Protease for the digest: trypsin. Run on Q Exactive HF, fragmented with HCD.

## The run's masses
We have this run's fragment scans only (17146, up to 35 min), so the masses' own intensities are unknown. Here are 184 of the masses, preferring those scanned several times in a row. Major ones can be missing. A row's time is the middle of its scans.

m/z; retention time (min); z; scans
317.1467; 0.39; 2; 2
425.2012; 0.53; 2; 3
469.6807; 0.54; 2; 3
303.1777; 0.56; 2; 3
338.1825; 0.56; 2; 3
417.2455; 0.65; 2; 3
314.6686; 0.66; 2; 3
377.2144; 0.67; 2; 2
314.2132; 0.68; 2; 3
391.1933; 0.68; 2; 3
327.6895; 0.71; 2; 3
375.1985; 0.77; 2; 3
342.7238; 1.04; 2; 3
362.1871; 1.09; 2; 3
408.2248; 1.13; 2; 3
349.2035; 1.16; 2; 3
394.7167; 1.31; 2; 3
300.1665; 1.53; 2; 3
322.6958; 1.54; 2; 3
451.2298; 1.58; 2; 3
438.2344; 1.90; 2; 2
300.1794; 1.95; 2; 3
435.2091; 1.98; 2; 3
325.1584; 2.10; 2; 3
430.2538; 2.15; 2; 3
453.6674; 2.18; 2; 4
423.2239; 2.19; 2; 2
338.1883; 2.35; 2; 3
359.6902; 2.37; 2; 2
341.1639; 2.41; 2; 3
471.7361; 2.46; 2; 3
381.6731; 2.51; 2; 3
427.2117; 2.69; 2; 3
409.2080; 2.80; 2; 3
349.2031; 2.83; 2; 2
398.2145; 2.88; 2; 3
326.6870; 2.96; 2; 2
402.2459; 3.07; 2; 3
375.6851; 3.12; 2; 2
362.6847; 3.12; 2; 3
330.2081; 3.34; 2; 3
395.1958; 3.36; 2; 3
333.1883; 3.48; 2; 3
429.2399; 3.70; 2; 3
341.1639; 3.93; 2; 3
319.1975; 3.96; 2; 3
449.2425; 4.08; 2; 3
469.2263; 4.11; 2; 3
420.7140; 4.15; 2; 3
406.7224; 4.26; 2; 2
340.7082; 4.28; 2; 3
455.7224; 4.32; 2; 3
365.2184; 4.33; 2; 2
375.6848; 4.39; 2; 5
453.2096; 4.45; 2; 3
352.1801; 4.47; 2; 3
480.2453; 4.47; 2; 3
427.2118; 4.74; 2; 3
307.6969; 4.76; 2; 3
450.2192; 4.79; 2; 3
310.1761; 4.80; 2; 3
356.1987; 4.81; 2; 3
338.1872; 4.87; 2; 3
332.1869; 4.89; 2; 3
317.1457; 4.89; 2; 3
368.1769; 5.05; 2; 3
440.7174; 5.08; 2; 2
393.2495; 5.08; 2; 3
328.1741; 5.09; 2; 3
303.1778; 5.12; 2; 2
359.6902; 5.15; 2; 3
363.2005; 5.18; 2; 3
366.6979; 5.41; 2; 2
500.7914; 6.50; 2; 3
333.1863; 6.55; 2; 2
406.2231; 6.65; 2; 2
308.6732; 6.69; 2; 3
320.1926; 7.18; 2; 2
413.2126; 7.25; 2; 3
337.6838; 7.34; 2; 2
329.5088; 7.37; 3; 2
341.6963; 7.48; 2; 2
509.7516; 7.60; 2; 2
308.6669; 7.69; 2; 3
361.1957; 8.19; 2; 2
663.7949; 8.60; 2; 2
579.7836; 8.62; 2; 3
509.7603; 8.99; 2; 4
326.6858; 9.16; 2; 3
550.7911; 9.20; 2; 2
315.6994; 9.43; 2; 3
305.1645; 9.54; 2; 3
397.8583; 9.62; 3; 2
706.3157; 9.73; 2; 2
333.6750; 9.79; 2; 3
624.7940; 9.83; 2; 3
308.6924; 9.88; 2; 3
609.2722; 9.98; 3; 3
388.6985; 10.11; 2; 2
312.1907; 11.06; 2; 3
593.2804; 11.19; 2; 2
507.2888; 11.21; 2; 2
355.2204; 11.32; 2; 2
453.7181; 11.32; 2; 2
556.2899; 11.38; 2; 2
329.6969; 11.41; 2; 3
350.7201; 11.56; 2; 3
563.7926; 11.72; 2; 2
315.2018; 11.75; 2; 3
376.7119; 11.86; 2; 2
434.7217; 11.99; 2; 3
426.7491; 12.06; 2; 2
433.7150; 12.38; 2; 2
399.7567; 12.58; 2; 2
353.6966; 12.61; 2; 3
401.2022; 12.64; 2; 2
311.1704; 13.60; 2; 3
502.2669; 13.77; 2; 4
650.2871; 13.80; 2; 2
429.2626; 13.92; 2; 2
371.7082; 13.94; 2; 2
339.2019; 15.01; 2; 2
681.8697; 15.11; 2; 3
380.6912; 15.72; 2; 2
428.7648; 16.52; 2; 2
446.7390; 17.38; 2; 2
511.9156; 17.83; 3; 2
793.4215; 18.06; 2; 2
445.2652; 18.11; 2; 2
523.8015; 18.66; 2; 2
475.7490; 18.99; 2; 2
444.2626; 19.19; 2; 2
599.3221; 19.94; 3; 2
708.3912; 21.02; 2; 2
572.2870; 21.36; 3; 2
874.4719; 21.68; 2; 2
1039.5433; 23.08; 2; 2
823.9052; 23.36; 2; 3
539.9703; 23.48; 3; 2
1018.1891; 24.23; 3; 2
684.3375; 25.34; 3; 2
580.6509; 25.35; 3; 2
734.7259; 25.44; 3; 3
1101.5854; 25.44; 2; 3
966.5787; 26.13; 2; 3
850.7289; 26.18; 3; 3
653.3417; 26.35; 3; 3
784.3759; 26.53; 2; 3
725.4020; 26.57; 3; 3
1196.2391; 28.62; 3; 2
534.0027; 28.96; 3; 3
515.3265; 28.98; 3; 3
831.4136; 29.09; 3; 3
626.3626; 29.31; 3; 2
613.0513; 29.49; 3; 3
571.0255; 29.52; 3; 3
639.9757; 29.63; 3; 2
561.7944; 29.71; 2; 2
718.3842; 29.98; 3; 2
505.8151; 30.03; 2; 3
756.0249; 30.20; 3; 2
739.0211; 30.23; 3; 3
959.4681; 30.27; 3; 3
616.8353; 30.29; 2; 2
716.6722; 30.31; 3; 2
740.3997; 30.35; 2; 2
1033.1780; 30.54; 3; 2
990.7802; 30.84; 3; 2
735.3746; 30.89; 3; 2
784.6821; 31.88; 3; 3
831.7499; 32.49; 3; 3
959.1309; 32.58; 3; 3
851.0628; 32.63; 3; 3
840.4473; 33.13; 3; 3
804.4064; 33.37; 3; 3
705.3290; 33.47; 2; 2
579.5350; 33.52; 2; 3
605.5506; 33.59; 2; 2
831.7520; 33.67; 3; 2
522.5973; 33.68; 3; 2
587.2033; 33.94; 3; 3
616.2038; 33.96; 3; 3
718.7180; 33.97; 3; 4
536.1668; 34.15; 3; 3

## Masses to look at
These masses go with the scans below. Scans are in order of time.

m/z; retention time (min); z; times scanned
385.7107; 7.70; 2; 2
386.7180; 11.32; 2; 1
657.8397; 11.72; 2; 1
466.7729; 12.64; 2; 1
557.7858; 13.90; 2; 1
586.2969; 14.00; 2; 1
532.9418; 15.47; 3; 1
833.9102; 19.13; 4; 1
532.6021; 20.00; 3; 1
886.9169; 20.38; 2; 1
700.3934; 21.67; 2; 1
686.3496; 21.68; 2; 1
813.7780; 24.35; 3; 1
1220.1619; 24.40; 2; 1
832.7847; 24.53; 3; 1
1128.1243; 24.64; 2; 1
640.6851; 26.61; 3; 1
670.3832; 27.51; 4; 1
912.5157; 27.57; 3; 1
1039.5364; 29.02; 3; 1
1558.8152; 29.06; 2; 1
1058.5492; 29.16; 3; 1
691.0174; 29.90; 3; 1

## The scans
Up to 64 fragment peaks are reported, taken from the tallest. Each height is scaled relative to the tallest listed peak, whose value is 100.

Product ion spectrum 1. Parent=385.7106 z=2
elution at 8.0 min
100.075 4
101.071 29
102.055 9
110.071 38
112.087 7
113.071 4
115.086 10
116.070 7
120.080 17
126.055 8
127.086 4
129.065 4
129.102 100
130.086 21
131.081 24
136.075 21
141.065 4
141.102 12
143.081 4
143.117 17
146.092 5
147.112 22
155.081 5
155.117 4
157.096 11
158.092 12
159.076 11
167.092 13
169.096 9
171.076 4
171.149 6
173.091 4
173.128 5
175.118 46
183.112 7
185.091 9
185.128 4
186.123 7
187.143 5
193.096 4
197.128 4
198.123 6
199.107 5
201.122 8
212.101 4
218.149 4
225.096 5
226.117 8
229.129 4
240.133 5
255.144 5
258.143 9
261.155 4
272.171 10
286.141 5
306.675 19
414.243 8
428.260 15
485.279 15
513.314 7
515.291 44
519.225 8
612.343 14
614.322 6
Plausible peptides:
1. (cam)-VEAPAAR [55%]
2. SAPSGPVR [15%]
More than one sequence is compatible with the scan.
Fragment ions under the best match:
100.075 4 ?
101.071 29 ?
102.055 9 Imm-E
110.071 38 ?
112.087 7 Imm-R-NH3
113.071 4 ?
115.086 10 ?
116.070 7 ?
120.080 17 ?
126.055 8 ?
127.086 4 ?
129.065 4 ?
129.102 100 a1
130.086 21 ?
131.081 24 ?
136.075 21 ?
141.065 4 ?
141.102 12 ?
143.081 4 ?
143.117 17 ?
146.092 5 ?
147.112 22 ?
155.081 5 ?
155.117 4 ?
157.096 11 b1
158.092 12 y1-NH3
159.076 11 ?
167.092 13 ?
169.096 9 ?
171.076 4 ?
171.149 6 ?
173.091 4 ?
173.128 5 ?
175.118 46 y1
183.112 7 ?
185.091 9 ?
185.128 4 ?
186.123 7 ?
187.143 5 ?
193.096 4 ?
197.128 4 ?
198.123 6 ?
199.107 5 ?
201.122 8 ?
212.101 4 ?
218.149 4 ?
225.096 5 ?
226.117 8 ?
229.129 4 y2-NH3
240.133 5 int(APA)
255.144 5 ?
258.143 9 a2
261.155 4 ?
272.171 10 ?
286.141 5 b2
306.675 19 ?
414.243 8 y4
428.260 15 ?
485.279 15 y5
513.314 7 ?
515.291 44 ?
519.225 8 ?
612.343 14 ?
614.322 6 y6

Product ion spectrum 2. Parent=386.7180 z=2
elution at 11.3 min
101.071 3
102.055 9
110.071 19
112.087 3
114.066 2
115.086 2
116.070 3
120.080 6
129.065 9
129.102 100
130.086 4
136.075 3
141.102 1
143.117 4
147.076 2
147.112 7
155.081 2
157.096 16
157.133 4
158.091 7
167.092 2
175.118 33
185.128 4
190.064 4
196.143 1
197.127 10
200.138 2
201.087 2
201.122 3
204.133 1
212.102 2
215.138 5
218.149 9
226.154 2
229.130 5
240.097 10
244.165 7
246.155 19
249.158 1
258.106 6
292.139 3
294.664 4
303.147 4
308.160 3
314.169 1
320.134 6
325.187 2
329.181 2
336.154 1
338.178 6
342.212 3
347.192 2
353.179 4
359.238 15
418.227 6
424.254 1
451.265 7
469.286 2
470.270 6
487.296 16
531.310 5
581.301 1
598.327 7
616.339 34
Plausible peptides:
1. GVEQLAR [85%]
Fragment ions:
101.071 3 Imm-Q
102.055 9 Imm-E
110.071 19 ?
112.087 3 Imm-R-NH3
114.066 2 ?
115.086 2 ?
116.070 3 ?
120.080 6 ?
129.065 9 ?
129.102 100 a2
130.086 4 ?
136.075 3 ?
141.102 1 ?
143.117 4 ?
147.076 2 ?
147.112 7 ?
155.081 2 ?
157.096 16 b2
157.133 4 int(LA-CO)
158.091 7 y1-NH3
167.092 2 ?
175.118 33 y1
185.128 4 int(LA)
190.064 4 ?
196.143 1 ?
197.127 10 ?
200.138 2 ?
201.087 2 ?
201.122 3 ?
204.133 1 ?
212.102 2 ?
215.138 5 ?
218.149 9 ?
226.154 2 ?
229.130 5 y2-NH3
240.097 10 int(EQ-H2O)
244.165 7 ?
246.155 19 y2
249.158 1 ?
258.106 6 int(EQ)
292.139 3 ?
294.664 4 ?
303.147 4 ?
308.160 3 ?
314.169 1 ?
320.134 6 ?
325.187 2 ?
329.181 2 ?
336.154 1 ?
338.178 6 ?
342.212 3 y3-NH3
347.192 2 ?
353.179 4 ?
359.238 15 y3
418.227 6 ?
424.254 1 ?
451.265 7 ?
469.286 2 y4-H2O
470.270 6 y4-NH3
487.296 16 y4
531.310 5 ?
581.301 1 ?
598.327 7 ?
616.339 34 y5

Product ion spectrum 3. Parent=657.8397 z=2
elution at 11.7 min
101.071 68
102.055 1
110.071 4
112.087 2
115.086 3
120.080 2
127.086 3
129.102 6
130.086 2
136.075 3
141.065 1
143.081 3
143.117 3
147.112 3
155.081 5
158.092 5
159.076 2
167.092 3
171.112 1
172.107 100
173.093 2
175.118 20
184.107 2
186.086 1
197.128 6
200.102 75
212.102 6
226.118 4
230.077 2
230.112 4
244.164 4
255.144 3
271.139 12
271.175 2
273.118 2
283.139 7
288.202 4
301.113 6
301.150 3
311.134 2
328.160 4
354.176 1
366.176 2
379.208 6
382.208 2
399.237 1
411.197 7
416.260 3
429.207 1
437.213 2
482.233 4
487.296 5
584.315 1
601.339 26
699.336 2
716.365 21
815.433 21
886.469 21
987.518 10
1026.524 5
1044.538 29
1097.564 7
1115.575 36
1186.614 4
Plausible peptides:
1. (cam)-AAAGTAVDNAQLR [80%]
Fragment ions:
101.071 68 a1
102.055 1 ?
110.071 4 ?
112.087 2 Imm-R-NH3
115.086 3 int(AA-CO)
120.080 2 ?
127.086 3 ?
129.102 6 ?
130.086 2 ?
136.075 3 ?
141.065 1 int(GT-H2O)
143.081 3 int(AA)
143.117 3 int(AV-CO)
147.112 3 ?
155.081 5 int(TA-H2O)
158.092 5 y1-NH3
159.076 2 int(GT)
167.092 3 ?
171.112 1 int(AV)
172.107 100 a2
173.093 2 int(TA)
175.118 20 y1
184.107 2 ?
186.086 1 int(NA)
197.128 6 ?
200.102 75 b2
212.102 6 int(AGT-H2O)
226.118 4 ?
230.077 2 int(DN)
230.112 4 int(AGT)
244.164 4 ?
255.144 3 ?
271.139 12 b3
271.175 2 y2-NH3
273.118 2 ?
283.139 7 ?
288.202 4 y2
301.113 6 int(DNA)
301.150 3 int(AAGT)
311.134 2 ?
328.160 4 b4
354.176 1 ?
366.176 2 ?
379.208 6 ?
382.208 2 ?
399.237 1 y3-NH3
411.197 7 b5-H2O
416.260 3 y3
429.207 1 b5
437.213 2 ?
482.233 4 b6-H2O
487.296 5 y4
584.315 1 y5-NH3
601.339 26 y5
699.336 2 y6-NH3
716.365 21 y6
815.433 21 y7
886.469 21 y8
987.518 10 y9
1026.524 5 y10-H2O
1044.538 29 y10
1097.564 7 y11-H2O
1115.575 36 y11
1186.614 4 y12

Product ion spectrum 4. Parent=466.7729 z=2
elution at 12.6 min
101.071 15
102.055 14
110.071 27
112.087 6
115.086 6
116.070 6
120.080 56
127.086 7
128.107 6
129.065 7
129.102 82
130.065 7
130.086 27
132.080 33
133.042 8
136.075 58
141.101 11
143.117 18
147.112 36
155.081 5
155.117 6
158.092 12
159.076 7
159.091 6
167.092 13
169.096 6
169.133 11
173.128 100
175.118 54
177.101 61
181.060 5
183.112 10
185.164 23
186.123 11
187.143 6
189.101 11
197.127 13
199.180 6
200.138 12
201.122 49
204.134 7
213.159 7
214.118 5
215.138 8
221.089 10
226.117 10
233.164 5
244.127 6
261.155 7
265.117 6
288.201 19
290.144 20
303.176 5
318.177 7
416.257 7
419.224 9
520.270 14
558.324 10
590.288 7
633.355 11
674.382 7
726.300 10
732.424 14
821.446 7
Plausible peptides:
1. SIVLTTGNK [99%]
Fragment ions:
101.071 15 ?
102.055 14 ?
110.071 27 ?
112.087 6 ?
115.086 6 ?
116.070 6 ?
120.080 56 ?
127.086 7 ?
128.107 6 ?
129.065 7 ?
129.102 82 y1-H2O
130.065 7 ?
130.086 27 y1-NH3
132.080 33 ?
133.042 8 ?
136.075 58 ?
141.101 11 ?
143.117 18 ?
147.112 36 y1
155.081 5 ?
155.117 6 ?
158.092 12 ?
159.076 7 ?
159.091 6 ?
167.092 13 ?
169.096 6 ?
169.133 11 ?
173.128 100 a2
175.118 54 ?
177.101 61 ?
181.060 5 ?
183.112 10 b2-H2O
185.164 23 ?
186.123 11 ?
187.143 6 ?
189.101 11 ?
197.127 13 ?
199.180 6 ?
200.138 12 ?
201.122 49 b2
204.134 7 ?
213.159 7 ?
214.118 5 ?
215.138 8 ?
221.089 10 ?
226.117 10 ?
233.164 5 ?
244.127 6 y2-NH3
261.155 7 y2
265.117 6 ?
288.201 19 ?
290.144 20 ?
303.176 5 ?
318.177 7 y3
416.257 7 ?
419.224 9 y4
520.270 14 y5
558.324 10 ?
590.288 7 ?
633.355 11 y6
674.382 7 ?
726.300 10 ?
732.424 14 y7
821.446 7 ?

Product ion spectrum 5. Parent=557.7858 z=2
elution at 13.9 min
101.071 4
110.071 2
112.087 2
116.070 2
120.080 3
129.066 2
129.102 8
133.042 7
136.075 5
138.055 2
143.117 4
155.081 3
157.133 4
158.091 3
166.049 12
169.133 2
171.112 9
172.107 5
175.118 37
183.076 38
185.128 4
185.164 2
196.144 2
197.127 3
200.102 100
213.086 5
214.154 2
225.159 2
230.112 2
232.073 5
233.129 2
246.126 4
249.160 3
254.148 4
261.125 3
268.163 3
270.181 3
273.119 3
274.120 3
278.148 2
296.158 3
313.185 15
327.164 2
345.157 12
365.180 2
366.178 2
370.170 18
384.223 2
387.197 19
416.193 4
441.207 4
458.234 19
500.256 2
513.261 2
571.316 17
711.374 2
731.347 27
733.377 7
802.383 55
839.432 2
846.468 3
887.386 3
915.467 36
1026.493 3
Plausible peptides:
1. AQIAC(cam)LAPDR [99%]
Fragment ions:
101.071 4 Imm-Q
110.071 2 ?
112.087 2 Imm-R-NH3
116.070 2 ?
120.080 3 ?
129.066 2 ?
129.102 8 ?
133.042 7 Imm-C(cam)
136.075 5 ?
138.055 2 ?
143.117 4 ?
155.081 3 ?
157.133 4 int(IA-CO)
158.091 3 y1-NH3
166.049 12 ?
169.133 2 ?
171.112 9 ?
172.107 5 a2
175.118 37 y1
183.076 38 b2-NH3
185.128 4 int(IA)
185.164 2 ?
196.144 2 ?
197.127 3 ?
200.102 100 b2
213.086 5 int(PD)
214.154 2 ?
225.159 2 ?
230.112 2 ?
232.073 5 int(AC(cam))
233.129 2 ?
246.126 4 int(C(cam)L-CO)
249.160 3 ?
254.148 4 ?
261.125 3 ?
268.163 3 ?
270.181 3 ?
273.119 3 y2-NH3
274.120 3 int(C(cam)L)
278.148 2 ?
296.158 3 b3-NH3
313.185 15 b3
327.164 2 ?
345.157 12 int(IAC(cam))
365.180 2 ?
366.178 2 y6^2+
370.170 18 y3-NH3
384.223 2 b4
387.197 19 y3
416.193 4 int(AC(cam)LA)
441.207 4 y4-NH3
458.234 19 y4
500.256 2 ?
513.261 2 y9-H2O^2+
571.316 17 y5
711.374 2 ?
731.347 27 y6
733.377 7 ?
802.383 55 y7
839.432 2 ?
846.468 3 ?
887.386 3 ?
915.467 36 y8
1026.493 3 y9-NH3

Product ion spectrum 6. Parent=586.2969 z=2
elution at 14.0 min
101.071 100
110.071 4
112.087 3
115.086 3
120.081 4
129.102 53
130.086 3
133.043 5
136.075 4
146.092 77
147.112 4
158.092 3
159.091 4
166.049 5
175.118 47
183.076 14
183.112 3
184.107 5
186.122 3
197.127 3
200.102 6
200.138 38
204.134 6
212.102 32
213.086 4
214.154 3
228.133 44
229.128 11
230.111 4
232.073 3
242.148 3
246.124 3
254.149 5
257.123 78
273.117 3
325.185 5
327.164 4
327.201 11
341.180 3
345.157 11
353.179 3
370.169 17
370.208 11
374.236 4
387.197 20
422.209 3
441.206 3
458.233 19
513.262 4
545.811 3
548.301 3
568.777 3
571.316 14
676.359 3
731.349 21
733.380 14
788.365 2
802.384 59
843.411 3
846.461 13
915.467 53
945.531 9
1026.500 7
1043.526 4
Relative to scan 5, the neutral mass is about 57.02 Da heavier. Shared peaks include scan 5's y1, y3, y4, y5, y6, y7 and y8. Shifted by that mass: scan 5's b2 to 257.123, b3 to 370.208.
Plausible peptides:
1. (cam)-AQIAC(cam)LAPDR [85%]
Fragment ions:
101.071 100 a1
110.071 4 ?
112.087 3 Imm-R-NH3
115.086 3 ?
120.081 4 ?
129.102 53 ?
130.086 3 ?
133.043 5 Imm-C(cam)
136.075 4 ?
146.092 77 ?
147.112 4 ?
158.092 3 y1-NH3
159.091 4 ?
166.049 5 ?
175.118 47 y1
183.076 14 ?
183.112 3 ?
184.107 5 ?
186.122 3 ?
197.127 3 ?
200.102 6 ?
200.138 38 ?
204.134 6 ?
212.102 32 ?
213.086 4 int(PD)
214.154 3 int(QI-CO)
228.133 44 ?
229.128 11 a2
230.111 4 ?
232.073 3 int(AC(cam))
242.148 3 int(QI)
246.124 3 ?
254.149 5 ?
257.123 78 b2
273.117 3 y2-NH3
325.185 5 ?
327.164 4 ?
327.201 11 ?
341.180 3 ?
345.157 11 int(IAC(cam))
353.179 3 b3-NH3
370.169 17 y3-NH3
370.208 11 b3
374.236 4 ?
387.197 20 y3
422.209 3 ?
441.206 3 y4-NH3
458.233 19 y4
513.262 4 y9-H2O^2+
545.811 3 ?
548.301 3 ?
568.777 3 ?
571.316 14 y5
676.359 3 ?
731.349 21 y6
733.380 14 ?
788.365 2 ?
802.384 59 y7
843.411 3 ?
846.461 13 ?
915.467 53 y8
945.531 9 ?
1026.500 7 y9-NH3
1043.526 4 y9

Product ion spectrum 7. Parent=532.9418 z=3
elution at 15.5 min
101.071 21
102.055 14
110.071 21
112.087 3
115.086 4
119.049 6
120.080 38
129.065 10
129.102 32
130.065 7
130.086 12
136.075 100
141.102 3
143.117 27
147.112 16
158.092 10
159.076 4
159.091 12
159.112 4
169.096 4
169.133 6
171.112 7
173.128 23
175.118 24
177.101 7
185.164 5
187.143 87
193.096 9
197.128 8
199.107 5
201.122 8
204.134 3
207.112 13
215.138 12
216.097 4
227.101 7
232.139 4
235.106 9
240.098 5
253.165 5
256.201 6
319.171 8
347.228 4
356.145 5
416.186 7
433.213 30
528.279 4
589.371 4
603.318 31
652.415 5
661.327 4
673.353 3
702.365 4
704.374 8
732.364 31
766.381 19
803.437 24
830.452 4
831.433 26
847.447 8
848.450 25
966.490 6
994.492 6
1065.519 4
Plausible peptides:
1. LREEFGVYAVNSGR [99%]
Fragment ions:
101.071 21 ?
102.055 14 Imm-E
110.071 21 ?
112.087 3 Imm-R-NH3
115.086 4 ?
119.049 6 ?
120.080 38 Imm-F
129.065 10 ?
129.102 32 ?
130.065 7 ?
130.086 12 ?
136.075 100 Imm-Y
141.102 3 ?
143.117 27 int(AV-CO)
147.112 16 ?
158.092 10 y1-NH3
159.076 4 ?
159.091 12 ?
159.112 4 ?
169.096 4 ?
169.133 6 ?
171.112 7 int(AV)
173.128 23 ?
175.118 24 y1
177.101 7 ?
185.164 5 ?
187.143 87 ?
193.096 9 ?
197.128 8 ?
199.107 5 ?
201.122 8 ?
204.134 3 ?
207.112 13 int(YA-CO)
215.138 12 ?
216.097 4 ?
227.101 7 ?
232.139 4 y2
235.106 9 int(YA)
240.098 5 ?
253.165 5 b2-NH3
256.201 6 ?
319.171 8 y3
347.228 4 ?
356.145 5 ?
416.186 7 y4-NH3
433.213 30 y4
528.279 4 b4
589.371 4 ?
603.318 31 y6
652.415 5 ?
661.327 4 ?
673.353 3 ?
702.365 4 ?
704.374 8 a6
732.364 31 b6
766.381 19 y7
803.437 24 a7
830.452 4 ?
831.433 26 b7
847.447 8 ?
848.450 25 ?
966.490 6 ?
994.492 6 b8
1065.519 4 ?

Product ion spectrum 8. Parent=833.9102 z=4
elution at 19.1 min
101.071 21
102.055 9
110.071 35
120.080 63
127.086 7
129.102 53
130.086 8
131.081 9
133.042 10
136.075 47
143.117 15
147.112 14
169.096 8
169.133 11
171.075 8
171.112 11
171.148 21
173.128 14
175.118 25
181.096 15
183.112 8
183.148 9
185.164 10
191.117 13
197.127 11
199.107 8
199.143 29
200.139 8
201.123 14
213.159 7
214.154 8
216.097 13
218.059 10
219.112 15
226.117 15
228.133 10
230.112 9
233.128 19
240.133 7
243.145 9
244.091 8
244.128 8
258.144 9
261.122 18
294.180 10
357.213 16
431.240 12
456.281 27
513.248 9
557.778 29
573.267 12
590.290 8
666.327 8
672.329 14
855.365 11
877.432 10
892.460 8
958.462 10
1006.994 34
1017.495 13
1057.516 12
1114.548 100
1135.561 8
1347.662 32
Plausible peptides:
1. FANTGVVGC(cam)LTVTPYYNKPTQEGLYQHFK [90%]
Fragment ions:
101.071 21 Imm-Q
102.055 9 Imm-E
110.071 35 Imm-H
120.080 63 Imm-F
127.086 7 ?
129.102 53 y1-H2O
130.086 8 y1-NH3
131.081 9 ?
133.042 10 Imm-C(cam)
136.075 47 Imm-Y
143.117 15 ?
147.112 14 y1
169.096 8 ?
169.133 11 ?
171.075 8 ?
171.112 11 ?
171.148 21 ?
173.128 14 ?
175.118 25 ?
181.096 15 ?
183.112 8 ?
183.148 9 ?
185.164 10 ?
191.117 13 a2
197.127 11 ?
199.107 8 ?
199.143 29 ?
200.139 8 ?
201.123 14 ?
213.159 7 ?
214.154 8 ?
216.097 13 ?
218.059 10 ?
219.112 15 b2
226.117 15 ?
228.133 10 ?
230.112 9 ?
233.128 19 ?
240.133 7 int(TGV-H2O)
243.145 9 ?
244.091 8 ?
244.128 8 ?
258.144 9 int(TGV)
261.122 18 ?
294.180 10 y2
357.213 16 int(TGVV)
431.240 12 y3
456.281 27 ?
513.248 9 ?
557.778 29 ?
573.267 12 b6-NH3
590.290 8 b6
666.327 8 ?
672.329 14 b7-NH3
855.365 11 ?
877.432 10 ?
892.460 8 y7
958.462 10 y15^2+
1006.994 34 y16^2+
1017.495 13 ?
1057.516 12 y17^2+
1114.548 100 ?
1135.561 8 ?
1347.662 32 y11

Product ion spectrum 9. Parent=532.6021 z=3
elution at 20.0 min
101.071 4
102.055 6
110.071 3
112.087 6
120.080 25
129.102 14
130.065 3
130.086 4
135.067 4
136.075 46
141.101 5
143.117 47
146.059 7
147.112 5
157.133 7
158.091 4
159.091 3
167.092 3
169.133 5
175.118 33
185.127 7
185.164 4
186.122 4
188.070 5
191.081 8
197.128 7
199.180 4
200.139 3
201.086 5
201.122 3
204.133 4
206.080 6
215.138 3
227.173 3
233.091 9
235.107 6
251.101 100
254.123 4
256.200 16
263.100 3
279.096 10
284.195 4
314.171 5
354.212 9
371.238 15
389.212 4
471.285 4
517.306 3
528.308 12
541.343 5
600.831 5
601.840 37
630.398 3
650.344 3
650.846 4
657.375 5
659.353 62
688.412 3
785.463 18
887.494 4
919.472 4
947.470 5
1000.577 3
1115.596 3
Plausible peptides:
1. DYDFNRPFGIPVR [99%]
Fragment ions:
101.071 4 ?
102.055 6 ?
110.071 3 ?
112.087 6 Imm-R-NH3
120.080 25 Imm-F
129.102 14 ?
130.065 3 ?
130.086 4 ?
135.067 4 ?
136.075 46 Imm-Y
141.101 5 ?
143.117 47 ?
146.059 7 ?
147.112 5 ?
157.133 7 ?
158.091 4 y1-NH3
159.091 3 ?
167.092 3 ?
169.133 5 int(PV-CO)
175.118 33 y1
185.127 7 ?
185.164 4 ?
186.122 4 y3^2+
188.070 5 ?
191.081 8 ?
197.128 7 int(PV)
199.180 4 ?
200.139 3 ?
201.086 5 ?
201.122 3 ?
204.133 4 ?
206.080 6 ?
215.138 3 ?
227.173 3 ?
233.091 9 ?
235.107 6 int(DF-CO)
251.101 100 a2
254.123 4 ?
256.200 16 ?
263.100 3 int(DF)
279.096 10 b2
284.195 4 ?
314.171 5 ?
354.212 9 y3-NH3
371.238 15 y3
389.212 4 ?
471.285 4 y8^2+
517.306 3 ?
528.308 12 y9^2+
541.343 5 y5
600.831 5 ?
601.840 37 y10^2+
630.398 3 ?
650.344 3 y11-H2O^2+
650.846 4 y11-NH3^2+
657.375 5 ?
659.353 62 y11^2+
688.412 3 y6
785.463 18 y7
887.494 4 ?
919.472 4 ?
947.470 5 ?
1000.577 3 ?
1115.596 3 ?

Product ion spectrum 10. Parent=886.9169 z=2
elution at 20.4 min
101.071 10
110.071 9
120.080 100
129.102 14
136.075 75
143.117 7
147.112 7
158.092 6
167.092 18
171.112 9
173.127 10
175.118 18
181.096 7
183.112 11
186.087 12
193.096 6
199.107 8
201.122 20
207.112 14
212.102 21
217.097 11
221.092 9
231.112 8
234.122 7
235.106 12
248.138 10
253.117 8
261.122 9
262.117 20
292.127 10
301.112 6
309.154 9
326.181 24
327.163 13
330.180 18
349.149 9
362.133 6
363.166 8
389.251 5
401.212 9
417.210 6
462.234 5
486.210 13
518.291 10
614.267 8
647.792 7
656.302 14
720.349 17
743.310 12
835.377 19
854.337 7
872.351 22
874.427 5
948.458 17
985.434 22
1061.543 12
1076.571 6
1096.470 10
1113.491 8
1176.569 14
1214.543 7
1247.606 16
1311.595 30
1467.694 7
Plausible peptides:
1. AAYGYADLIDSDETLR [99%]
Fragment ions:
101.071 10 ?
110.071 9 ?
120.080 100 ?
129.102 14 ?
136.075 75 Imm-Y
143.117 7 ?
147.112 7 ?
158.092 6 y1-NH3
167.092 18 ?
171.112 9 ?
173.127 10 ?
175.118 18 y1
181.096 7 ?
183.112 11 ?
186.087 12 ?
193.096 6 ?
199.107 8 ?
201.122 20 ?
207.112 14 ?
212.102 21 ?
217.097 11 ?
221.092 9 ?
231.112 8 ?
234.122 7 ?
235.106 12 ?
248.138 10 ?
253.117 8 ?
261.122 9 ?
262.117 20 ?
292.127 10 int(AYG)
301.112 6 ?
309.154 9 ?
326.181 24 ?
327.163 13 ?
330.180 18 ?
349.149 9 ?
362.133 6 ?
363.166 8 b4
389.251 5 y3
401.212 9 ?
417.210 6 ?
462.234 5 ?
486.210 13 ?
518.291 10 y4
614.267 8 ?
647.792 7 ?
656.302 14 ?
720.349 17 y6
743.310 12 ?
835.377 19 y7
854.337 7 ?
872.351 22 ?
874.427 5 ?
948.458 17 y8
985.434 22 ?
1061.543 12 y9
1076.571 6 ?
1096.470 10 ?
1113.491 8 ?
1176.569 14 y10
1214.543 7 ?
1247.606 16 y11
1311.595 30 ?
1467.694 7 y13

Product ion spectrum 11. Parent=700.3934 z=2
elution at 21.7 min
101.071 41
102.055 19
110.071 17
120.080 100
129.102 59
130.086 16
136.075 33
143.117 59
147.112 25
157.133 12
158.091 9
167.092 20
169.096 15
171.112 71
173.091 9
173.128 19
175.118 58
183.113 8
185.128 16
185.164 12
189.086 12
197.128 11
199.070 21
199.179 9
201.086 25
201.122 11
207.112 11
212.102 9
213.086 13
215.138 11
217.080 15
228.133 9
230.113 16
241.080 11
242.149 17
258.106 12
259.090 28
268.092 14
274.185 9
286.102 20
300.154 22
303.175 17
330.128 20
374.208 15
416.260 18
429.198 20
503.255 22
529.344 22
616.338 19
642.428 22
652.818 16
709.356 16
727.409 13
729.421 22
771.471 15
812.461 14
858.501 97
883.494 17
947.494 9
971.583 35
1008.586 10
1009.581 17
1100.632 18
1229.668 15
Plausible peptides:
1. VAEEISEILLQR [99%]
Fragment ions:
101.071 41 Imm-Q
102.055 19 Imm-E
110.071 17 ?
120.080 100 ?
129.102 59 ?
130.086 16 ?
136.075 33 ?
143.117 59 a2
147.112 25 ?
157.133 12 ?
158.091 9 y1-NH3
167.092 20 ?
169.096 15 ?
171.112 71 b2
173.091 9 ?
173.128 19 ?
175.118 58 y1
183.113 8 ?
185.128 16 ?
185.164 12 ?
189.086 12 ?
197.128 11 ?
199.070 21 ?
199.179 9 ?
201.086 25 ?
201.122 11 ?
207.112 11 ?
212.102 9 ?
213.086 13 ?
215.138 11 ?
217.080 15 ?
228.133 9 ?
230.113 16 ?
241.080 11 ?
242.149 17 ?
258.106 12 ?
259.090 28 ?
268.092 14 ?
274.185 9 ?
286.102 20 ?
300.154 22 b3
303.175 17 y2
330.128 20 int(AEE)
374.208 15 ?
416.260 18 y3
429.198 20 b4
503.255 22 ?
529.344 22 y4
616.338 19 ?
642.428 22 y5
652.818 16 ?
709.356 16 ?
727.409 13 ?
729.421 22 ?
771.471 15 y6
812.461 14 ?
858.501 97 y7
883.494 17 ?
947.494 9 ?
971.583 35 y8
1008.586 10 ?
1009.581 17 ?
1100.632 18 y9
1229.668 15 y10

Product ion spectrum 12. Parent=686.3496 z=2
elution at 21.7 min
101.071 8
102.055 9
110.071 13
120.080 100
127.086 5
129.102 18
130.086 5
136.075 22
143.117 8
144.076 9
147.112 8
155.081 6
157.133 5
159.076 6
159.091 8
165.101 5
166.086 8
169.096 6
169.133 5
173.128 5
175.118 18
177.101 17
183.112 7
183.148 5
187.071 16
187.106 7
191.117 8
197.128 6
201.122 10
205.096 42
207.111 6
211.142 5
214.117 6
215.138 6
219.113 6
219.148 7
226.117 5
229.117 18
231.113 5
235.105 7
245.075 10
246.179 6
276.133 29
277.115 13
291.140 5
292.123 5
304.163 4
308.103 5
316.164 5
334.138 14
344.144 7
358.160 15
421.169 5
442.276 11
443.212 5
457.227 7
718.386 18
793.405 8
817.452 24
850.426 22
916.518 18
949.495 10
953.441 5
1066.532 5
Plausible peptides:
1. GFAFVGPSFTDVK [99%]
Fragment ions:
101.071 8 ?
102.055 9 ?
110.071 13 ?
120.080 100 Imm-F
127.086 5 ?
129.102 18 y1-H2O
130.086 5 y1-NH3
136.075 22 ?
143.117 8 ?
144.076 9 ?
147.112 8 y1
155.081 6 ?
157.133 5 ?
159.076 6 ?
159.091 8 ?
165.101 5 ?
166.086 8 ?
169.096 6 ?
169.133 5 ?
173.128 5 ?
175.118 18 ?
177.101 17 a2
183.112 7 ?
183.148 5 ?
187.071 16 ?
187.106 7 ?
191.117 8 ?
197.128 6 ?
201.122 10 ?
205.096 42 b2
207.111 6 ?
211.142 5 ?
214.117 6 ?
215.138 6 ?
219.113 6 ?
219.148 7 ?
226.117 5 ?
229.117 18 ?
231.113 5 ?
235.105 7 ?
245.075 10 ?
246.179 6 y2
276.133 29 b3
277.115 13 ?
291.140 5 ?
292.123 5 ?
304.163 4 int(FVG)
308.103 5 ?
316.164 5 ?
334.138 14 ?
344.144 7 ?
358.160 15 ?
421.169 5 ?
442.276 11 ?
443.212 5 ?
457.227 7 ?
718.386 18 ?
793.405 8 y7
817.452 24 ?
850.426 22 y8
916.518 18 ?
949.495 10 y9
953.441 5 ?
1066.532 5 ?
Looks chimeric with: IDEVVVFEPLGR (2+, m/z 686.88): y1 175.118, b2 229.117, b3 358.160, y4 442.276, b4 457.227, y6 718.386, y7 817.452, y8 916.518

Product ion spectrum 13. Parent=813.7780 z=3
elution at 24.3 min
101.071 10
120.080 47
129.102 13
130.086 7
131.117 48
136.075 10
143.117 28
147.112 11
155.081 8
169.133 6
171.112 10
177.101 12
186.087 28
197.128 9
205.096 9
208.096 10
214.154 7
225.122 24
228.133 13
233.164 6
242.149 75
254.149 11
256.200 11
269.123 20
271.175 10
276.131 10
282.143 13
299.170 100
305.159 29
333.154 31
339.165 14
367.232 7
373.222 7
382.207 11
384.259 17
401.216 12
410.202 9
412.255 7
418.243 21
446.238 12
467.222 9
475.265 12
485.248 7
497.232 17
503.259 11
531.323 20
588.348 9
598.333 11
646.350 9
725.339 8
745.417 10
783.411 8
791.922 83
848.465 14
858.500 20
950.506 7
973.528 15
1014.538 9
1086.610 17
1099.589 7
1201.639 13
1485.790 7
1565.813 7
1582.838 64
Plausible peptides:
1. IQGIGAGFIPGNLDLDLVDRVEK [99%]
Fragment ions:
101.071 10 Imm-Q
120.080 47 Imm-F
129.102 13 y1-H2O
130.086 7 y1-NH3
131.117 48 ?
136.075 10 ?
143.117 28 int(GI-CO)
147.112 11 y1
155.081 8 int(PG)
169.133 6 ?
171.112 10 int(GI)
177.101 12 int(GF-CO)
186.087 28 int(QG)
197.128 9 ?
205.096 9 int(GF)
208.096 10 ?
214.154 7 a2
225.122 24 b2-NH3
228.133 13 int(NL)
233.164 6 ?
242.149 75 b2
254.149 11 ?
256.200 11 ?
269.123 20 int(PGN)
271.175 10 a3
276.131 10 int(AGF)
282.143 13 b3-NH3
299.170 100 b3
305.159 29 ?
333.154 31 int(GAGF)
339.165 14 ?
367.232 7 ?
373.222 7 ?
382.207 11 int(IPGN)
384.259 17 a4
401.216 12 ?
410.202 9 ?
412.255 7 b4
418.243 21 ?
446.238 12 ?
467.222 9 ?
475.265 12 ?
485.248 7 ?
497.232 17 int(PGNLD)
503.259 11 ?
531.323 20 y4
588.348 9 ?
598.333 11 ?
646.350 9 y5
725.339 8 ?
745.417 10 y6
783.411 8 y14-NH3^2+
791.922 83 y14^2+
848.465 14 y15^2+
858.500 20 y7
950.506 7 y17^2+
973.528 15 y8
1014.538 9 y19^2+
1086.610 17 y9
1099.589 7 y21^2+
1201.639 13 y10
1485.790 7 y13
1565.813 7 y14-NH3
1582.838 64 y14

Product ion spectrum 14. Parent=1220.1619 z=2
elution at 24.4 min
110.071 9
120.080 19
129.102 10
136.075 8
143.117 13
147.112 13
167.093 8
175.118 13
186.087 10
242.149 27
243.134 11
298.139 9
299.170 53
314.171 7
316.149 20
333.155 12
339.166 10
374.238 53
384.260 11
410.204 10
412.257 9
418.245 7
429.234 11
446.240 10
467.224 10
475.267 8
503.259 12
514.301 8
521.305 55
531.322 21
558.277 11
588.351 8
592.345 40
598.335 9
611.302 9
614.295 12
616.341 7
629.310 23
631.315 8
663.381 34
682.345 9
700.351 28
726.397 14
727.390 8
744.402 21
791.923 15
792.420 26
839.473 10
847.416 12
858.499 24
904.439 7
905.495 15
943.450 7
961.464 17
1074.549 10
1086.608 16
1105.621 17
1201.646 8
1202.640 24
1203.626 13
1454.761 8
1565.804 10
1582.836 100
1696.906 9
The same neutral mass as scan 13, in a different charge state and at about the same time. The peaks in common include that scan's b4, y1, y4, y7, y9, y10, y14 and y14^2+.
Plausible peptides:
1. IQGIGAGFIPGNLDLDLVDRVEK [90%]
Fragment ions:
110.071 9 ?
120.080 19 Imm-F
129.102 10 y1-H2O
136.075 8 ?
143.117 13 ?
147.112 13 y1
167.093 8 ?
175.118 13 ?
186.087 10 int(GAG)
242.149 27 b2
243.134 11 ?
298.139 9 ?
299.170 53 b3
314.171 7 ?
316.149 20 ?
333.155 12 int(GAGF)
339.166 10 ?
374.238 53 ?
384.260 11 a4
410.204 10 ?
412.257 9 b4
418.245 7 ?
429.234 11 ?
446.240 10 ?
467.224 10 ?
475.267 8 ?
503.259 12 ?
514.301 8 y4-NH3
521.305 55 ?
531.322 21 y4
558.277 11 ?
588.351 8 ?
592.345 40 ?
598.335 9 ?
611.302 9 ?
614.295 12 ?
616.341 7 ?
629.310 23 ?
631.315 8 ?
663.381 34 ?
682.345 9 ?
700.351 28 ?
726.397 14 b8-H2O
727.390 8 ?
744.402 21 b8
791.923 15 y14^2+
792.420 26 y14^2+ M+1
839.473 10 b9-H2O
847.416 12 ?
858.499 24 y7
904.439 7 ?
905.495 15 ?
943.450 7 ?
961.464 17 ?
1074.549 10 ?
1086.608 16 y9
1105.621 17 ?
1201.646 8 y10
1202.640 24 ?
1203.626 13 ?
1454.761 8 ?
1565.804 10 y14-NH3
1582.836 100 y14
1696.906 9 ?

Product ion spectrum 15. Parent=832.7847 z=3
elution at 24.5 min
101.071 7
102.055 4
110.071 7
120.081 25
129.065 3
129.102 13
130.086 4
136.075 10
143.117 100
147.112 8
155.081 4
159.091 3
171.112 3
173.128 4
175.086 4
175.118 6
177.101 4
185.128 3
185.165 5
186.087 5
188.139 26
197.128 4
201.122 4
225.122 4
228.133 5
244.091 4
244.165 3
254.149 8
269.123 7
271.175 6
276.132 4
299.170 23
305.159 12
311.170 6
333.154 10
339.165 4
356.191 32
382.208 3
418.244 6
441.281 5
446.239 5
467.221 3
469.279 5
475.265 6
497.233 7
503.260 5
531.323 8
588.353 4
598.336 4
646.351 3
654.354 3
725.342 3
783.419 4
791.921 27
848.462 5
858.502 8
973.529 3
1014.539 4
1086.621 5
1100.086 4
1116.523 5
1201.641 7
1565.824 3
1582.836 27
Compared with scan 13, the neutral mass is about 57.02 Da heavier. The peaks in common include that scan's y7, y8, y9, y10, y14, y14^2+, y15^2+ and y19^2+. Shifted by that mass: scan 13's b2 to 299.170, b3 to 356.191, b4 to 469.279.
Plausible peptides:
1. (cam)-IQGIGAGFIPGNLDLDLVDRVEK [90%]
Fragment ions:
101.071 7 Imm-Q
102.055 4 Imm-E
110.071 7 ?
120.081 25 Imm-F
129.065 3 int(GA)
129.102 13 y1-H2O
130.086 4 y1-NH3
136.075 10 ?
143.117 100 a1
147.112 8 y1
155.081 4 int(PG)
159.091 3 ?
171.112 3 b1
173.128 4 ?
175.086 4 ?
175.118 6 ?
177.101 4 ?
185.128 3 ?
185.165 5 ?
186.087 5 int(QG)
188.139 26 ?
197.128 4 ?
201.122 4 ?
225.122 4 ?
228.133 5 int(NL)
244.091 4 ?
244.165 3 ?
254.149 8 ?
269.123 7 int(PGN)
271.175 6 a2
276.132 4 int(AGF)
299.170 23 b2
305.159 12 ?
311.170 6 ?
333.154 10 int(GAGF)
339.165 4 b3-NH3
356.191 32 b3
382.208 3 int(IPGN)
418.244 6 ?
441.281 5 a4
446.239 5 ?
467.221 3 ?
469.279 5 b4
475.265 6 ?
497.233 7 int(PGNLD)
503.260 5 ?
531.323 8 y4
588.353 4 ?
598.336 4 ?
646.351 3 y5
654.354 3 b7
725.342 3 ?
783.419 4 b8-H2O
791.921 27 y14^2+
848.462 5 y15^2+
858.502 8 y7
973.529 3 y8
1014.539 4 y19^2+
1086.621 5 y9
1100.086 4 ?
1116.523 5 ?
1201.641 7 y10
1565.824 3 y14-NH3
1582.836 27 y14

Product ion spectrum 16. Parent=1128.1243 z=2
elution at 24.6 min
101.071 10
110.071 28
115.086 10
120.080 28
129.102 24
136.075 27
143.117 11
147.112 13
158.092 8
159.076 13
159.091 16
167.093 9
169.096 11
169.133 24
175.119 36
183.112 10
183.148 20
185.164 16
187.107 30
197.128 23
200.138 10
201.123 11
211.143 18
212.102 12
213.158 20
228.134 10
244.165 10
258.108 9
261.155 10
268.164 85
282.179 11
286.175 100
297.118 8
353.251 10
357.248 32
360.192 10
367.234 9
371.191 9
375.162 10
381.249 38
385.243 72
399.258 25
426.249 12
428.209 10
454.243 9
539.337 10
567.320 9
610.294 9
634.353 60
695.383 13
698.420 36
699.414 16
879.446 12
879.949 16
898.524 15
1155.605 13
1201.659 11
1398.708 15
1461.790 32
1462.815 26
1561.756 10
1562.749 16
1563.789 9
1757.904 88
Plausible peptides:
1. VSVVIPVYNEQESLPALLER [90%]
Fragment ions:
101.071 10 Imm-Q
110.071 28 ?
115.086 10 ?
120.080 28 ?
129.102 24 ?
136.075 27 Imm-Y
143.117 11 ?
147.112 13 ?
158.092 8 y1-NH3
159.076 13 ?
159.091 16 ?
167.093 9 ?
169.096 11 b2-H2O
169.133 24 int(PV-CO)
175.119 36 y1
183.112 10 int(SL-H2O)
183.148 20 int(IP-CO)
185.164 16 int(VI-CO)
187.107 30 b2
197.128 23 int(PV)
200.138 10 ?
201.123 11 int(SL)
211.143 18 int(IP)
212.102 12 ?
213.158 20 int(VI)
228.134 10 ?
244.165 10 ?
258.108 9 int(EQ)
261.155 10 ?
268.164 85 b3-H2O
282.179 11 int(LPA)
286.175 100 b3
297.118 8 ?
353.251 10 ?
357.248 32 a4
360.192 10 int(PVY)
367.234 9 b4-H2O
371.191 9 ?
375.162 10 ?
381.249 38 ?
385.243 72 b4
399.258 25 int(SVVI)
426.249 12 ?
428.209 10 ?
454.243 9 ?
539.337 10 ?
567.320 9 ?
610.294 9 ?
634.353 60 ?
695.383 13 ?
698.420 36 y6
699.414 16 ?
879.446 12 y15^2+
879.949 16 y15^2+ M+1
898.524 15 y8
1155.605 13 ?
1201.659 11 ?
1398.708 15 y12
1461.790 32 ?
1462.815 26 ?
1561.756 10 y13
1562.749 16 y13 M+1
1563.789 9 ?
1757.904 88 y15

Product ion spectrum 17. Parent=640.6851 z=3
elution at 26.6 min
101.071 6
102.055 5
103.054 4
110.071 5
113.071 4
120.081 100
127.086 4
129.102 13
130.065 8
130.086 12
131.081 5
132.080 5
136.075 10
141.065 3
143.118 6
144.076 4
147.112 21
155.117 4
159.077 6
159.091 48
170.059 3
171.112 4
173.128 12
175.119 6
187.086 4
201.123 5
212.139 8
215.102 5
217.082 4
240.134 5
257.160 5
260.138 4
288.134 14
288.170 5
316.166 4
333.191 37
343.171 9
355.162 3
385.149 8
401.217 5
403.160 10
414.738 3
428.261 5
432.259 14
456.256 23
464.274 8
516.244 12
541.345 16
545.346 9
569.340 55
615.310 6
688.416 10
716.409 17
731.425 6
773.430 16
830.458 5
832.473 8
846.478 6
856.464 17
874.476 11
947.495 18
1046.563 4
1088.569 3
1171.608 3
Plausible peptides:
1. RGELLFGTVDTWLVWK [99%]
Fragment ions:
101.071 6 ?
102.055 5 Imm-E
103.054 4 ?
110.071 5 ?
113.071 4 ?
120.081 100 Imm-F
127.086 4 ?
129.102 13 y1-H2O
130.065 8 ?
130.086 12 y1-NH3
131.081 5 int(GT-CO)
132.080 5 ?
136.075 10 ?
141.065 3 int(GT-H2O)
143.118 6 ?
144.076 4 ?
147.112 21 y1
155.117 4 ?
159.077 6 int(GT)
159.091 48 Imm-W
170.059 3 ?
171.112 4 ?
173.128 12 int(TV-CO)
175.119 6 ?
187.086 4 ?
201.123 5 int(TV)
212.139 8 ?
215.102 5 int(VD)
217.082 4 int(DT)
240.134 5 ?
257.160 5 ?
260.138 4 int(TW-CO)
288.134 14 int(TW)
288.170 5 ?
316.166 4 y2-NH3
333.191 37 y2
343.171 9 b3
355.162 3 ?
385.149 8 int(DTW-H2O)
401.217 5 int(TWL)
403.160 10 int(DTW)
414.738 3 ?
428.261 5 a4
432.259 14 y3
456.256 23 b4
464.274 8 ?
516.244 12 int(DTWL)
541.345 16 a5
545.346 9 y4
569.340 55 b5
615.310 6 ?
688.416 10 a6
716.409 17 b6
731.425 6 y5
773.430 16 b7
830.458 5 ?
832.473 8 y6
846.478 6 a8
856.464 17 b8-H2O
874.476 11 b8
947.495 18 y7
1046.563 4 y8
1088.569 3 b10
1171.608 3 b11-H2O

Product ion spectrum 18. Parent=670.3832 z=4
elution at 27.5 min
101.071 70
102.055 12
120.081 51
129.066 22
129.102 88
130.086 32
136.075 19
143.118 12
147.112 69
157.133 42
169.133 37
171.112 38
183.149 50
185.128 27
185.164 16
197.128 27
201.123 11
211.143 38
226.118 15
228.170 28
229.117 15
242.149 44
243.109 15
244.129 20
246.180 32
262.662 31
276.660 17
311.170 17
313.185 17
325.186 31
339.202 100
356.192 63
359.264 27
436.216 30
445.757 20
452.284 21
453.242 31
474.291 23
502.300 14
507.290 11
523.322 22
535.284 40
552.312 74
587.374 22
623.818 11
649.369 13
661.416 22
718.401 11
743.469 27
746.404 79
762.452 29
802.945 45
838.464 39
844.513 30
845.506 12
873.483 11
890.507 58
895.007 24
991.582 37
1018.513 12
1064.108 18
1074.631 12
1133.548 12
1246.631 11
Plausible peptides:
1. LGANPVPLQLAIGAEDKFTGVIDLVK [99%]
Fragment ions:
101.071 70 Imm-Q
102.055 12 Imm-E
120.081 51 Imm-F
129.066 22 int(GA)
129.102 88 y1-H2O
130.086 32 y1-NH3
136.075 19 ?
143.118 12 a2
147.112 69 y1
157.133 42 int(LA-CO)
169.133 37 int(PV-CO)
171.112 38 b2
183.149 50 int(PL-CO)
185.128 27 int(LA)
185.164 16 ?
197.128 27 int(PV)
201.123 11 int(ID-CO)
211.143 38 int(PL)
226.118 15 ?
228.170 28 y2-H2O
229.117 15 int(ID)
242.149 44 b3
243.109 15 int(GAN)
244.129 20 int(DK)
246.180 32 y2
262.662 31 ?
276.660 17 ?
311.170 17 int(NPV)
313.185 17 int(QLA)
325.186 31 ?
339.202 100 int(PLQ)
356.192 63 b4
359.264 27 y3
436.216 30 b5-NH3
445.757 20 ?
452.284 21 int(PLQL)
453.242 31 b5
474.291 23 y4
502.300 14 ?
507.290 11 ?
523.322 22 int(PLQLA)
535.284 40 b6-NH3
552.312 74 b6
587.374 22 y5
623.818 11 ?
649.369 13 b7
661.416 22 ?
718.401 11 ?
743.469 27 y7
746.404 79 y14^2+
762.452 29 b8
802.945 45 y15^2+
838.464 39 y16^2+
844.513 30 y8
845.506 12 ?
873.483 11 b9-NH3
890.507 58 b9
895.007 24 y17^2+
991.582 37 y9
1018.513 12 ?
1064.108 18 y20^2+
1074.631 12 b11
1133.548 12 ?
1246.631 11 ?

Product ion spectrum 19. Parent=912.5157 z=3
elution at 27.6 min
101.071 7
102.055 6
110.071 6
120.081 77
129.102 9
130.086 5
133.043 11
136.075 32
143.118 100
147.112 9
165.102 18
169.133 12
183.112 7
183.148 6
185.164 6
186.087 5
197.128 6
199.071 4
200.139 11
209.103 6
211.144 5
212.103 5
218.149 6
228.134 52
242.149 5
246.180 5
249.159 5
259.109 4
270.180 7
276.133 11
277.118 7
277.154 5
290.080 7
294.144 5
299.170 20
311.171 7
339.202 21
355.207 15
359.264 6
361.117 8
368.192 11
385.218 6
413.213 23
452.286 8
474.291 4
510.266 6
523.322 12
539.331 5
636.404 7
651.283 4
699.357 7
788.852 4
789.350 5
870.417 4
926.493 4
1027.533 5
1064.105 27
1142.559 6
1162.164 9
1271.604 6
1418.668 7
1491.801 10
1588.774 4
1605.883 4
Plausible peptides:
1. (cam)-LGANPVPLQLAIGAEDKFTGVIDLVK [40%]
Fragment ions:
101.071 7 Imm-Q
102.055 6 Imm-E
110.071 6 ?
120.081 77 Imm-F
129.102 9 y1-H2O
130.086 5 y1-NH3
133.043 11 ?
136.075 32 ?
143.118 100 a1
147.112 9 y1
165.102 18 ?
169.133 12 int(PV-CO)
183.112 7 ?
183.148 6 int(PL-CO)
185.164 6 ?
186.087 5 int(AN)
197.128 6 int(PV)
199.071 4 ?
200.139 11 a2
209.103 6 ?
211.144 5 int(PL)
212.103 5 int(NP)
218.149 6 ?
228.134 52 b2
242.149 5 int(LQ)
246.180 5 y2
249.159 5 ?
259.109 4 ?
270.180 7 int(GVI)
276.133 11 ?
277.118 7 ?
277.154 5 ?
290.080 7 ?
294.144 5 ?
299.170 20 b3
311.171 7 int(NPV)
339.202 21 int(PLQ)
355.207 15 ?
359.264 6 y3
361.117 8 ?
368.192 11 ?
385.218 6 a4
413.213 23 b4
452.286 8 int(PLQL)
474.291 4 y4
510.266 6 b5
523.322 12 int(PLQLA)
539.331 5 ?
636.404 7 int(PLQLAI)
651.283 4 ?
699.357 7 ?
788.852 4 ?
789.350 5 ?
870.417 4 ?
926.493 4 ?
1027.533 5 ?
1064.105 27 y20^2+
1142.559 6 ?
1162.164 9 y22^2+
1271.604 6 ?
1418.668 7 ?
1491.801 10 y14
1588.774 4 ?
1605.883 4 ?

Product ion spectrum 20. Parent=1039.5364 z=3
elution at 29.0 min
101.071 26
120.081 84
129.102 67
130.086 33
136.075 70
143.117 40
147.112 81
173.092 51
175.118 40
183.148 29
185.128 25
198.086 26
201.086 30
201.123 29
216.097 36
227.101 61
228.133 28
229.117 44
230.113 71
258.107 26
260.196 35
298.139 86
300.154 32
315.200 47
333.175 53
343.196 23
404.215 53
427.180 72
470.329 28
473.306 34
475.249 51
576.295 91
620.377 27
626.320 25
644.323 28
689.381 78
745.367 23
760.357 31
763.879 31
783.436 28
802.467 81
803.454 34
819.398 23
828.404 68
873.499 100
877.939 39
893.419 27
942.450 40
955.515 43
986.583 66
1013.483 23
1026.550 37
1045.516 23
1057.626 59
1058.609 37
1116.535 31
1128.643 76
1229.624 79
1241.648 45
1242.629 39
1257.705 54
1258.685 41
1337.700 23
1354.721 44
Plausible peptides:
1. TAGISDVTFQTAEQSLILNTATAYFNVLK [99%]
Fragment ions:
101.071 26 Imm-Q
120.081 84 Imm-F
129.102 67 y1-H2O
130.086 33 y1-NH3
136.075 70 Imm-Y
143.117 40 ?
147.112 81 y1
173.092 51 b2
175.118 40 ?
183.148 29 ?
185.128 25 ?
198.086 26 ?
201.086 30 ?
201.123 29 ?
216.097 36 ?
227.101 61 ?
228.133 28 ?
229.117 44 ?
230.113 71 b3
258.107 26 ?
260.196 35 y2
298.139 86 ?
300.154 32 ?
315.200 47 a4
333.175 53 ?
343.196 23 b4
404.215 53 ?
427.180 72 ?
470.329 28 ?
473.306 34 y4
475.249 51 ?
576.295 91 ?
620.377 27 y5
626.320 25 ?
644.323 28 b7
689.381 78 ?
745.367 23 b8
760.357 31 ?
763.879 31 ?
783.436 28 y6
802.467 81 ?
803.454 34 ?
819.398 23 ?
828.404 68 ?
873.499 100 ?
877.939 39 ?
893.419 27 ?
942.450 40 ?
955.515 43 y8
986.583 66 ?
1013.483 23 ?
1026.550 37 y9
1045.516 23 ?
1057.626 59 ?
1058.609 37 ?
1116.535 31 ?
1128.643 76 ?
1229.624 79 ?
1241.648 45 y11
1242.629 39 ?
1257.705 54 ?
1258.685 41 ?
1337.700 23 y12-NH3
1354.721 44 y12

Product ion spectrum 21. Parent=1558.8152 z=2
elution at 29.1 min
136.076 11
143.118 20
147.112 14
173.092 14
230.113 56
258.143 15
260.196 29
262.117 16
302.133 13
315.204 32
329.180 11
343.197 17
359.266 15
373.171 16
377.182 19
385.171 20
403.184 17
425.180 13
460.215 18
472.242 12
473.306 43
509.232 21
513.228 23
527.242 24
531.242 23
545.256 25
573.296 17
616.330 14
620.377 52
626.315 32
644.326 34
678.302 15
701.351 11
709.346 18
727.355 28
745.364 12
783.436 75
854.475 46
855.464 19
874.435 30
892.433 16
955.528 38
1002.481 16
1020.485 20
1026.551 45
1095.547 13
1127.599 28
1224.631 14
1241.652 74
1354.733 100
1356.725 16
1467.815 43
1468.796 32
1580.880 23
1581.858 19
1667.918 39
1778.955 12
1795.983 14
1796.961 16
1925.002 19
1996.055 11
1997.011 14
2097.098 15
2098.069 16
The same neutral mass as scan 20, in a different charge state and at about the same time. Shared peaks include that scan's y2, y4, y5, y6, y8, y9, y11 and y12.
Plausible peptides:
1. TAGISDVTFQTAEQSLILNTATAYFNVLK [90%]
Fragment ions:
136.076 11 Imm-Y
143.118 20 ?
147.112 14 y1
173.092 14 b2
230.113 56 b3
258.143 15 int(GIS)
260.196 29 y2
262.117 16 int(FN)
302.133 13 int(SDV)
315.204 32 a4
329.180 11 int(QSL)
343.197 17 b4
359.266 15 y3
373.171 16 int(GISD)
377.182 19 int(TFQ)
385.171 20 ?
403.184 17 ?
425.180 13 int(YFN)
460.215 18 ?
472.242 12 ?
473.306 43 y4
509.232 21 ?
513.228 23 ?
527.242 24 b6-H2O
531.242 23 ?
545.256 25 b6
573.296 17 ?
616.330 14 a7
620.377 52 y5
626.315 32 b7-H2O
644.326 34 b7
678.302 15 ?
701.351 11 ?
709.346 18 ?
727.355 28 b8-H2O
745.364 12 b8
783.436 75 y6
854.475 46 y7
855.464 19 ?
874.435 30 b9-H2O
892.433 16 b9
955.528 38 y8
1002.481 16 b10-H2O
1020.485 20 b10
1026.551 45 y9
1095.547 13 ?
1127.599 28 y10
1224.631 14 y11-NH3
1241.652 74 y11
1354.733 100 y12
1356.725 16 ?
1467.815 43 y13
1468.796 32 ?
1580.880 23 y14
1581.858 19 ?
1667.918 39 y15
1778.955 12 y16-NH3
1795.983 14 y16
1796.961 16 ?
1925.002 19 y17
1996.055 11 y18
1997.011 14 ?
2097.098 15 y19
2098.069 16 ?

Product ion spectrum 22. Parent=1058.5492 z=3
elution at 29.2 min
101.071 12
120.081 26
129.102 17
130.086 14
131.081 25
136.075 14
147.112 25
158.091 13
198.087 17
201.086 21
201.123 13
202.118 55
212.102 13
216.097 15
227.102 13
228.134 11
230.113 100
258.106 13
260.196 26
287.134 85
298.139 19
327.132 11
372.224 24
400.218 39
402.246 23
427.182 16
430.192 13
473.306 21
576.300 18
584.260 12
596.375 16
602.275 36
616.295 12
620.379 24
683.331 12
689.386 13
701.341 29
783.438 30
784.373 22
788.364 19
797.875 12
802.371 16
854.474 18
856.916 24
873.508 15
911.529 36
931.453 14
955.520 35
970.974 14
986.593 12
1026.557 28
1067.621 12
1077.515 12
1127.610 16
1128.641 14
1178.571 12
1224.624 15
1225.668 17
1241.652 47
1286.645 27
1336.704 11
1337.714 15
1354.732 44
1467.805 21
Against scan 21, this peptide measures about 57.01 Da heavier. The peaks in common include scan 21's y6, y7, y8, y9, y10, y11, y12 and y13. Shifted by that mass: scan 21's b6 to 602.275, b7 to 701.341, b10 to 1077.515.
Plausible peptides:
1. (cam)-TAGISDVTFQTAEQSLILNTATAYFNVLK [75%]
Fragment ions:
101.071 12 Imm-Q
120.081 26 Imm-F
129.102 17 y1-H2O
130.086 14 y1-NH3
131.081 25 a1
136.075 14 Imm-Y
147.112 25 y1
158.091 13 ?
198.087 17 int(QS-H2O)
201.086 21 int(AE)
201.123 13 int(IS)
202.118 55 a2
212.102 13 b2-H2O
216.097 15 int(QS)
227.102 13 ?
228.134 11 int(LN)
230.113 100 b2
258.106 13 int(EQ)
260.196 26 y2
287.134 85 b3
298.139 19 ?
327.132 11 ?
372.224 24 a4
400.218 39 b4
402.246 23 ?
427.182 16 ?
430.192 13 int(QTAE)
473.306 21 y4
576.300 18 ?
584.260 12 b6-H2O
596.375 16 ?
602.275 36 b6
616.295 12 ?
620.379 24 y5
683.331 12 b7-H2O
689.386 13 ?
701.341 29 b7
783.438 30 y6
784.373 22 b8-H2O
788.364 19 ?
797.875 12 ?
802.371 16 ?
854.474 18 y7
856.916 24 ?
873.508 15 ?
911.529 36 ?
931.453 14 b9-H2O
955.520 35 y8
970.974 14 ?
986.593 12 ?
1026.557 28 y9
1067.621 12 ?
1077.515 12 b10
1127.610 16 y10
1128.641 14 ?
1178.571 12 b11
1224.624 15 y11-NH3
1225.668 17 ?
1241.652 47 y11
1286.645 27 ?
1336.704 11 ?
1337.714 15 y12-NH3
1354.732 44 y12
1467.805 21 y13

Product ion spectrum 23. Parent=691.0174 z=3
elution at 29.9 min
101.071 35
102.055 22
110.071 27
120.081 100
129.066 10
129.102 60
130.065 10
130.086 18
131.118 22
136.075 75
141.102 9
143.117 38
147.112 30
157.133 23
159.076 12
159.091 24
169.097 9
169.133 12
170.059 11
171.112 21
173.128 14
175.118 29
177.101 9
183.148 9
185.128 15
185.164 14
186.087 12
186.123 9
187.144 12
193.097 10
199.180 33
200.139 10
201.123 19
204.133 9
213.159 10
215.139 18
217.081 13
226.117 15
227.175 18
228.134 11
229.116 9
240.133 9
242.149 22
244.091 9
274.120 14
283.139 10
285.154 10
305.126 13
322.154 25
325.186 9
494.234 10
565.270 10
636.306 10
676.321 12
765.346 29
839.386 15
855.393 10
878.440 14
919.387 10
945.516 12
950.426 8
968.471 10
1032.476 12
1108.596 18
Plausible peptides:
1. HDAAVAAEIIIQYGGSVNDK [90%]
Fragment ions:
101.071 35 Imm-Q
102.055 22 Imm-E
110.071 27 Imm-H
120.081 100 ?
129.066 10 ?
129.102 60 y1-H2O
130.065 10 ?
130.086 18 y1-NH3
131.118 22 ?
136.075 75 Imm-Y
141.102 9 ?
143.117 38 ?
147.112 30 y1
157.133 23 ?
159.076 12 ?
159.091 24 ?
169.097 9 ?
169.133 12 ?
170.059 11 ?
171.112 21 ?
173.128 14 ?
175.118 29 ?
177.101 9 ?
183.148 9 ?
185.128 15 ?
185.164 14 ?
186.087 12 ?
186.123 9 ?
187.144 12 ?
193.097 10 ?
199.180 33 ?
200.139 10 ?
201.123 19 ?
204.133 9 ?
213.159 10 ?
215.139 18 ?
217.081 13 ?
226.117 15 ?
227.175 18 ?
228.134 11 ?
229.116 9 ?
240.133 9 ?
242.149 22 int(AAV)
244.091 9 ?
274.120 14 ?
283.139 10 b6^2+
285.154 10 ?
305.126 13 ?
322.154 25 ?
325.186 9 ?
494.234 10 b5
565.270 10 b6
636.306 10 b7
676.321 12 y7
765.346 29 b8
839.386 15 y8
855.393 10 ?
878.440 14 b9
919.387 10 ?
945.516 12 ?
950.426 8 y9-NH3
968.471 10 ?
1032.476 12 ?
1108.596 18 ?

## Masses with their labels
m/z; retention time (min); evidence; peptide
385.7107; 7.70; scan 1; (cam)-VEAPAAR (uncertain)
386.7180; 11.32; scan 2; GVEQLAR
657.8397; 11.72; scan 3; (cam)-AAAGTAVDNAQLR (uncertain)
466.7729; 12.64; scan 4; SIVLTTGNK
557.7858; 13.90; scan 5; AQIAC(cam)LAPDR
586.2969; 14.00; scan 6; (cam)-AQIAC(cam)LAPDR
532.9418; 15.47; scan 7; LREEFGVYAVNSGR
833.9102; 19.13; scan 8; FANTGVVGC(cam)LTVTPYYNKPTQEGLYQHFK
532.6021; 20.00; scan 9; DYDFNRPFGIPVR
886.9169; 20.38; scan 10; AAYGYADLIDSDETLR
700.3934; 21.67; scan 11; VAEEISEILLQR
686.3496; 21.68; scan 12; GFAFVGPSFTDVK
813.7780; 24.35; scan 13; IQGIGAGFIPGNLDLDLVDRVEK
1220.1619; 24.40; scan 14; IQGIGAGFIPGNLDLDLVDRVEK
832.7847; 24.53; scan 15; (cam)-IQGIGAGFIPGNLDLDLVDRVEK
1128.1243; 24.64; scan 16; VSVVIPVYNEQESLPALLER
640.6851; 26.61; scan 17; RGELLFGTVDTWLVWK
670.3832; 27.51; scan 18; LGANPVPLQLAIGAEDKFTGVIDLVK
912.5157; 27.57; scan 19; (cam)-LGANPVPLQLAIGAEDKFTGVIDLVK (only a guess)
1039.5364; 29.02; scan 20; TAGISDVTFQTAEQSLILNTATAYFNVLK
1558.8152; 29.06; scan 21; TAGISDVTFQTAEQSLILNTATAYFNVLK
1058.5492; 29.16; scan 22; (cam)-TAGISDVTFQTAEQSLILNTATAYFNVLK (uncertain)
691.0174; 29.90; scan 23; HDAAVAAEIIIQYGGSVNDK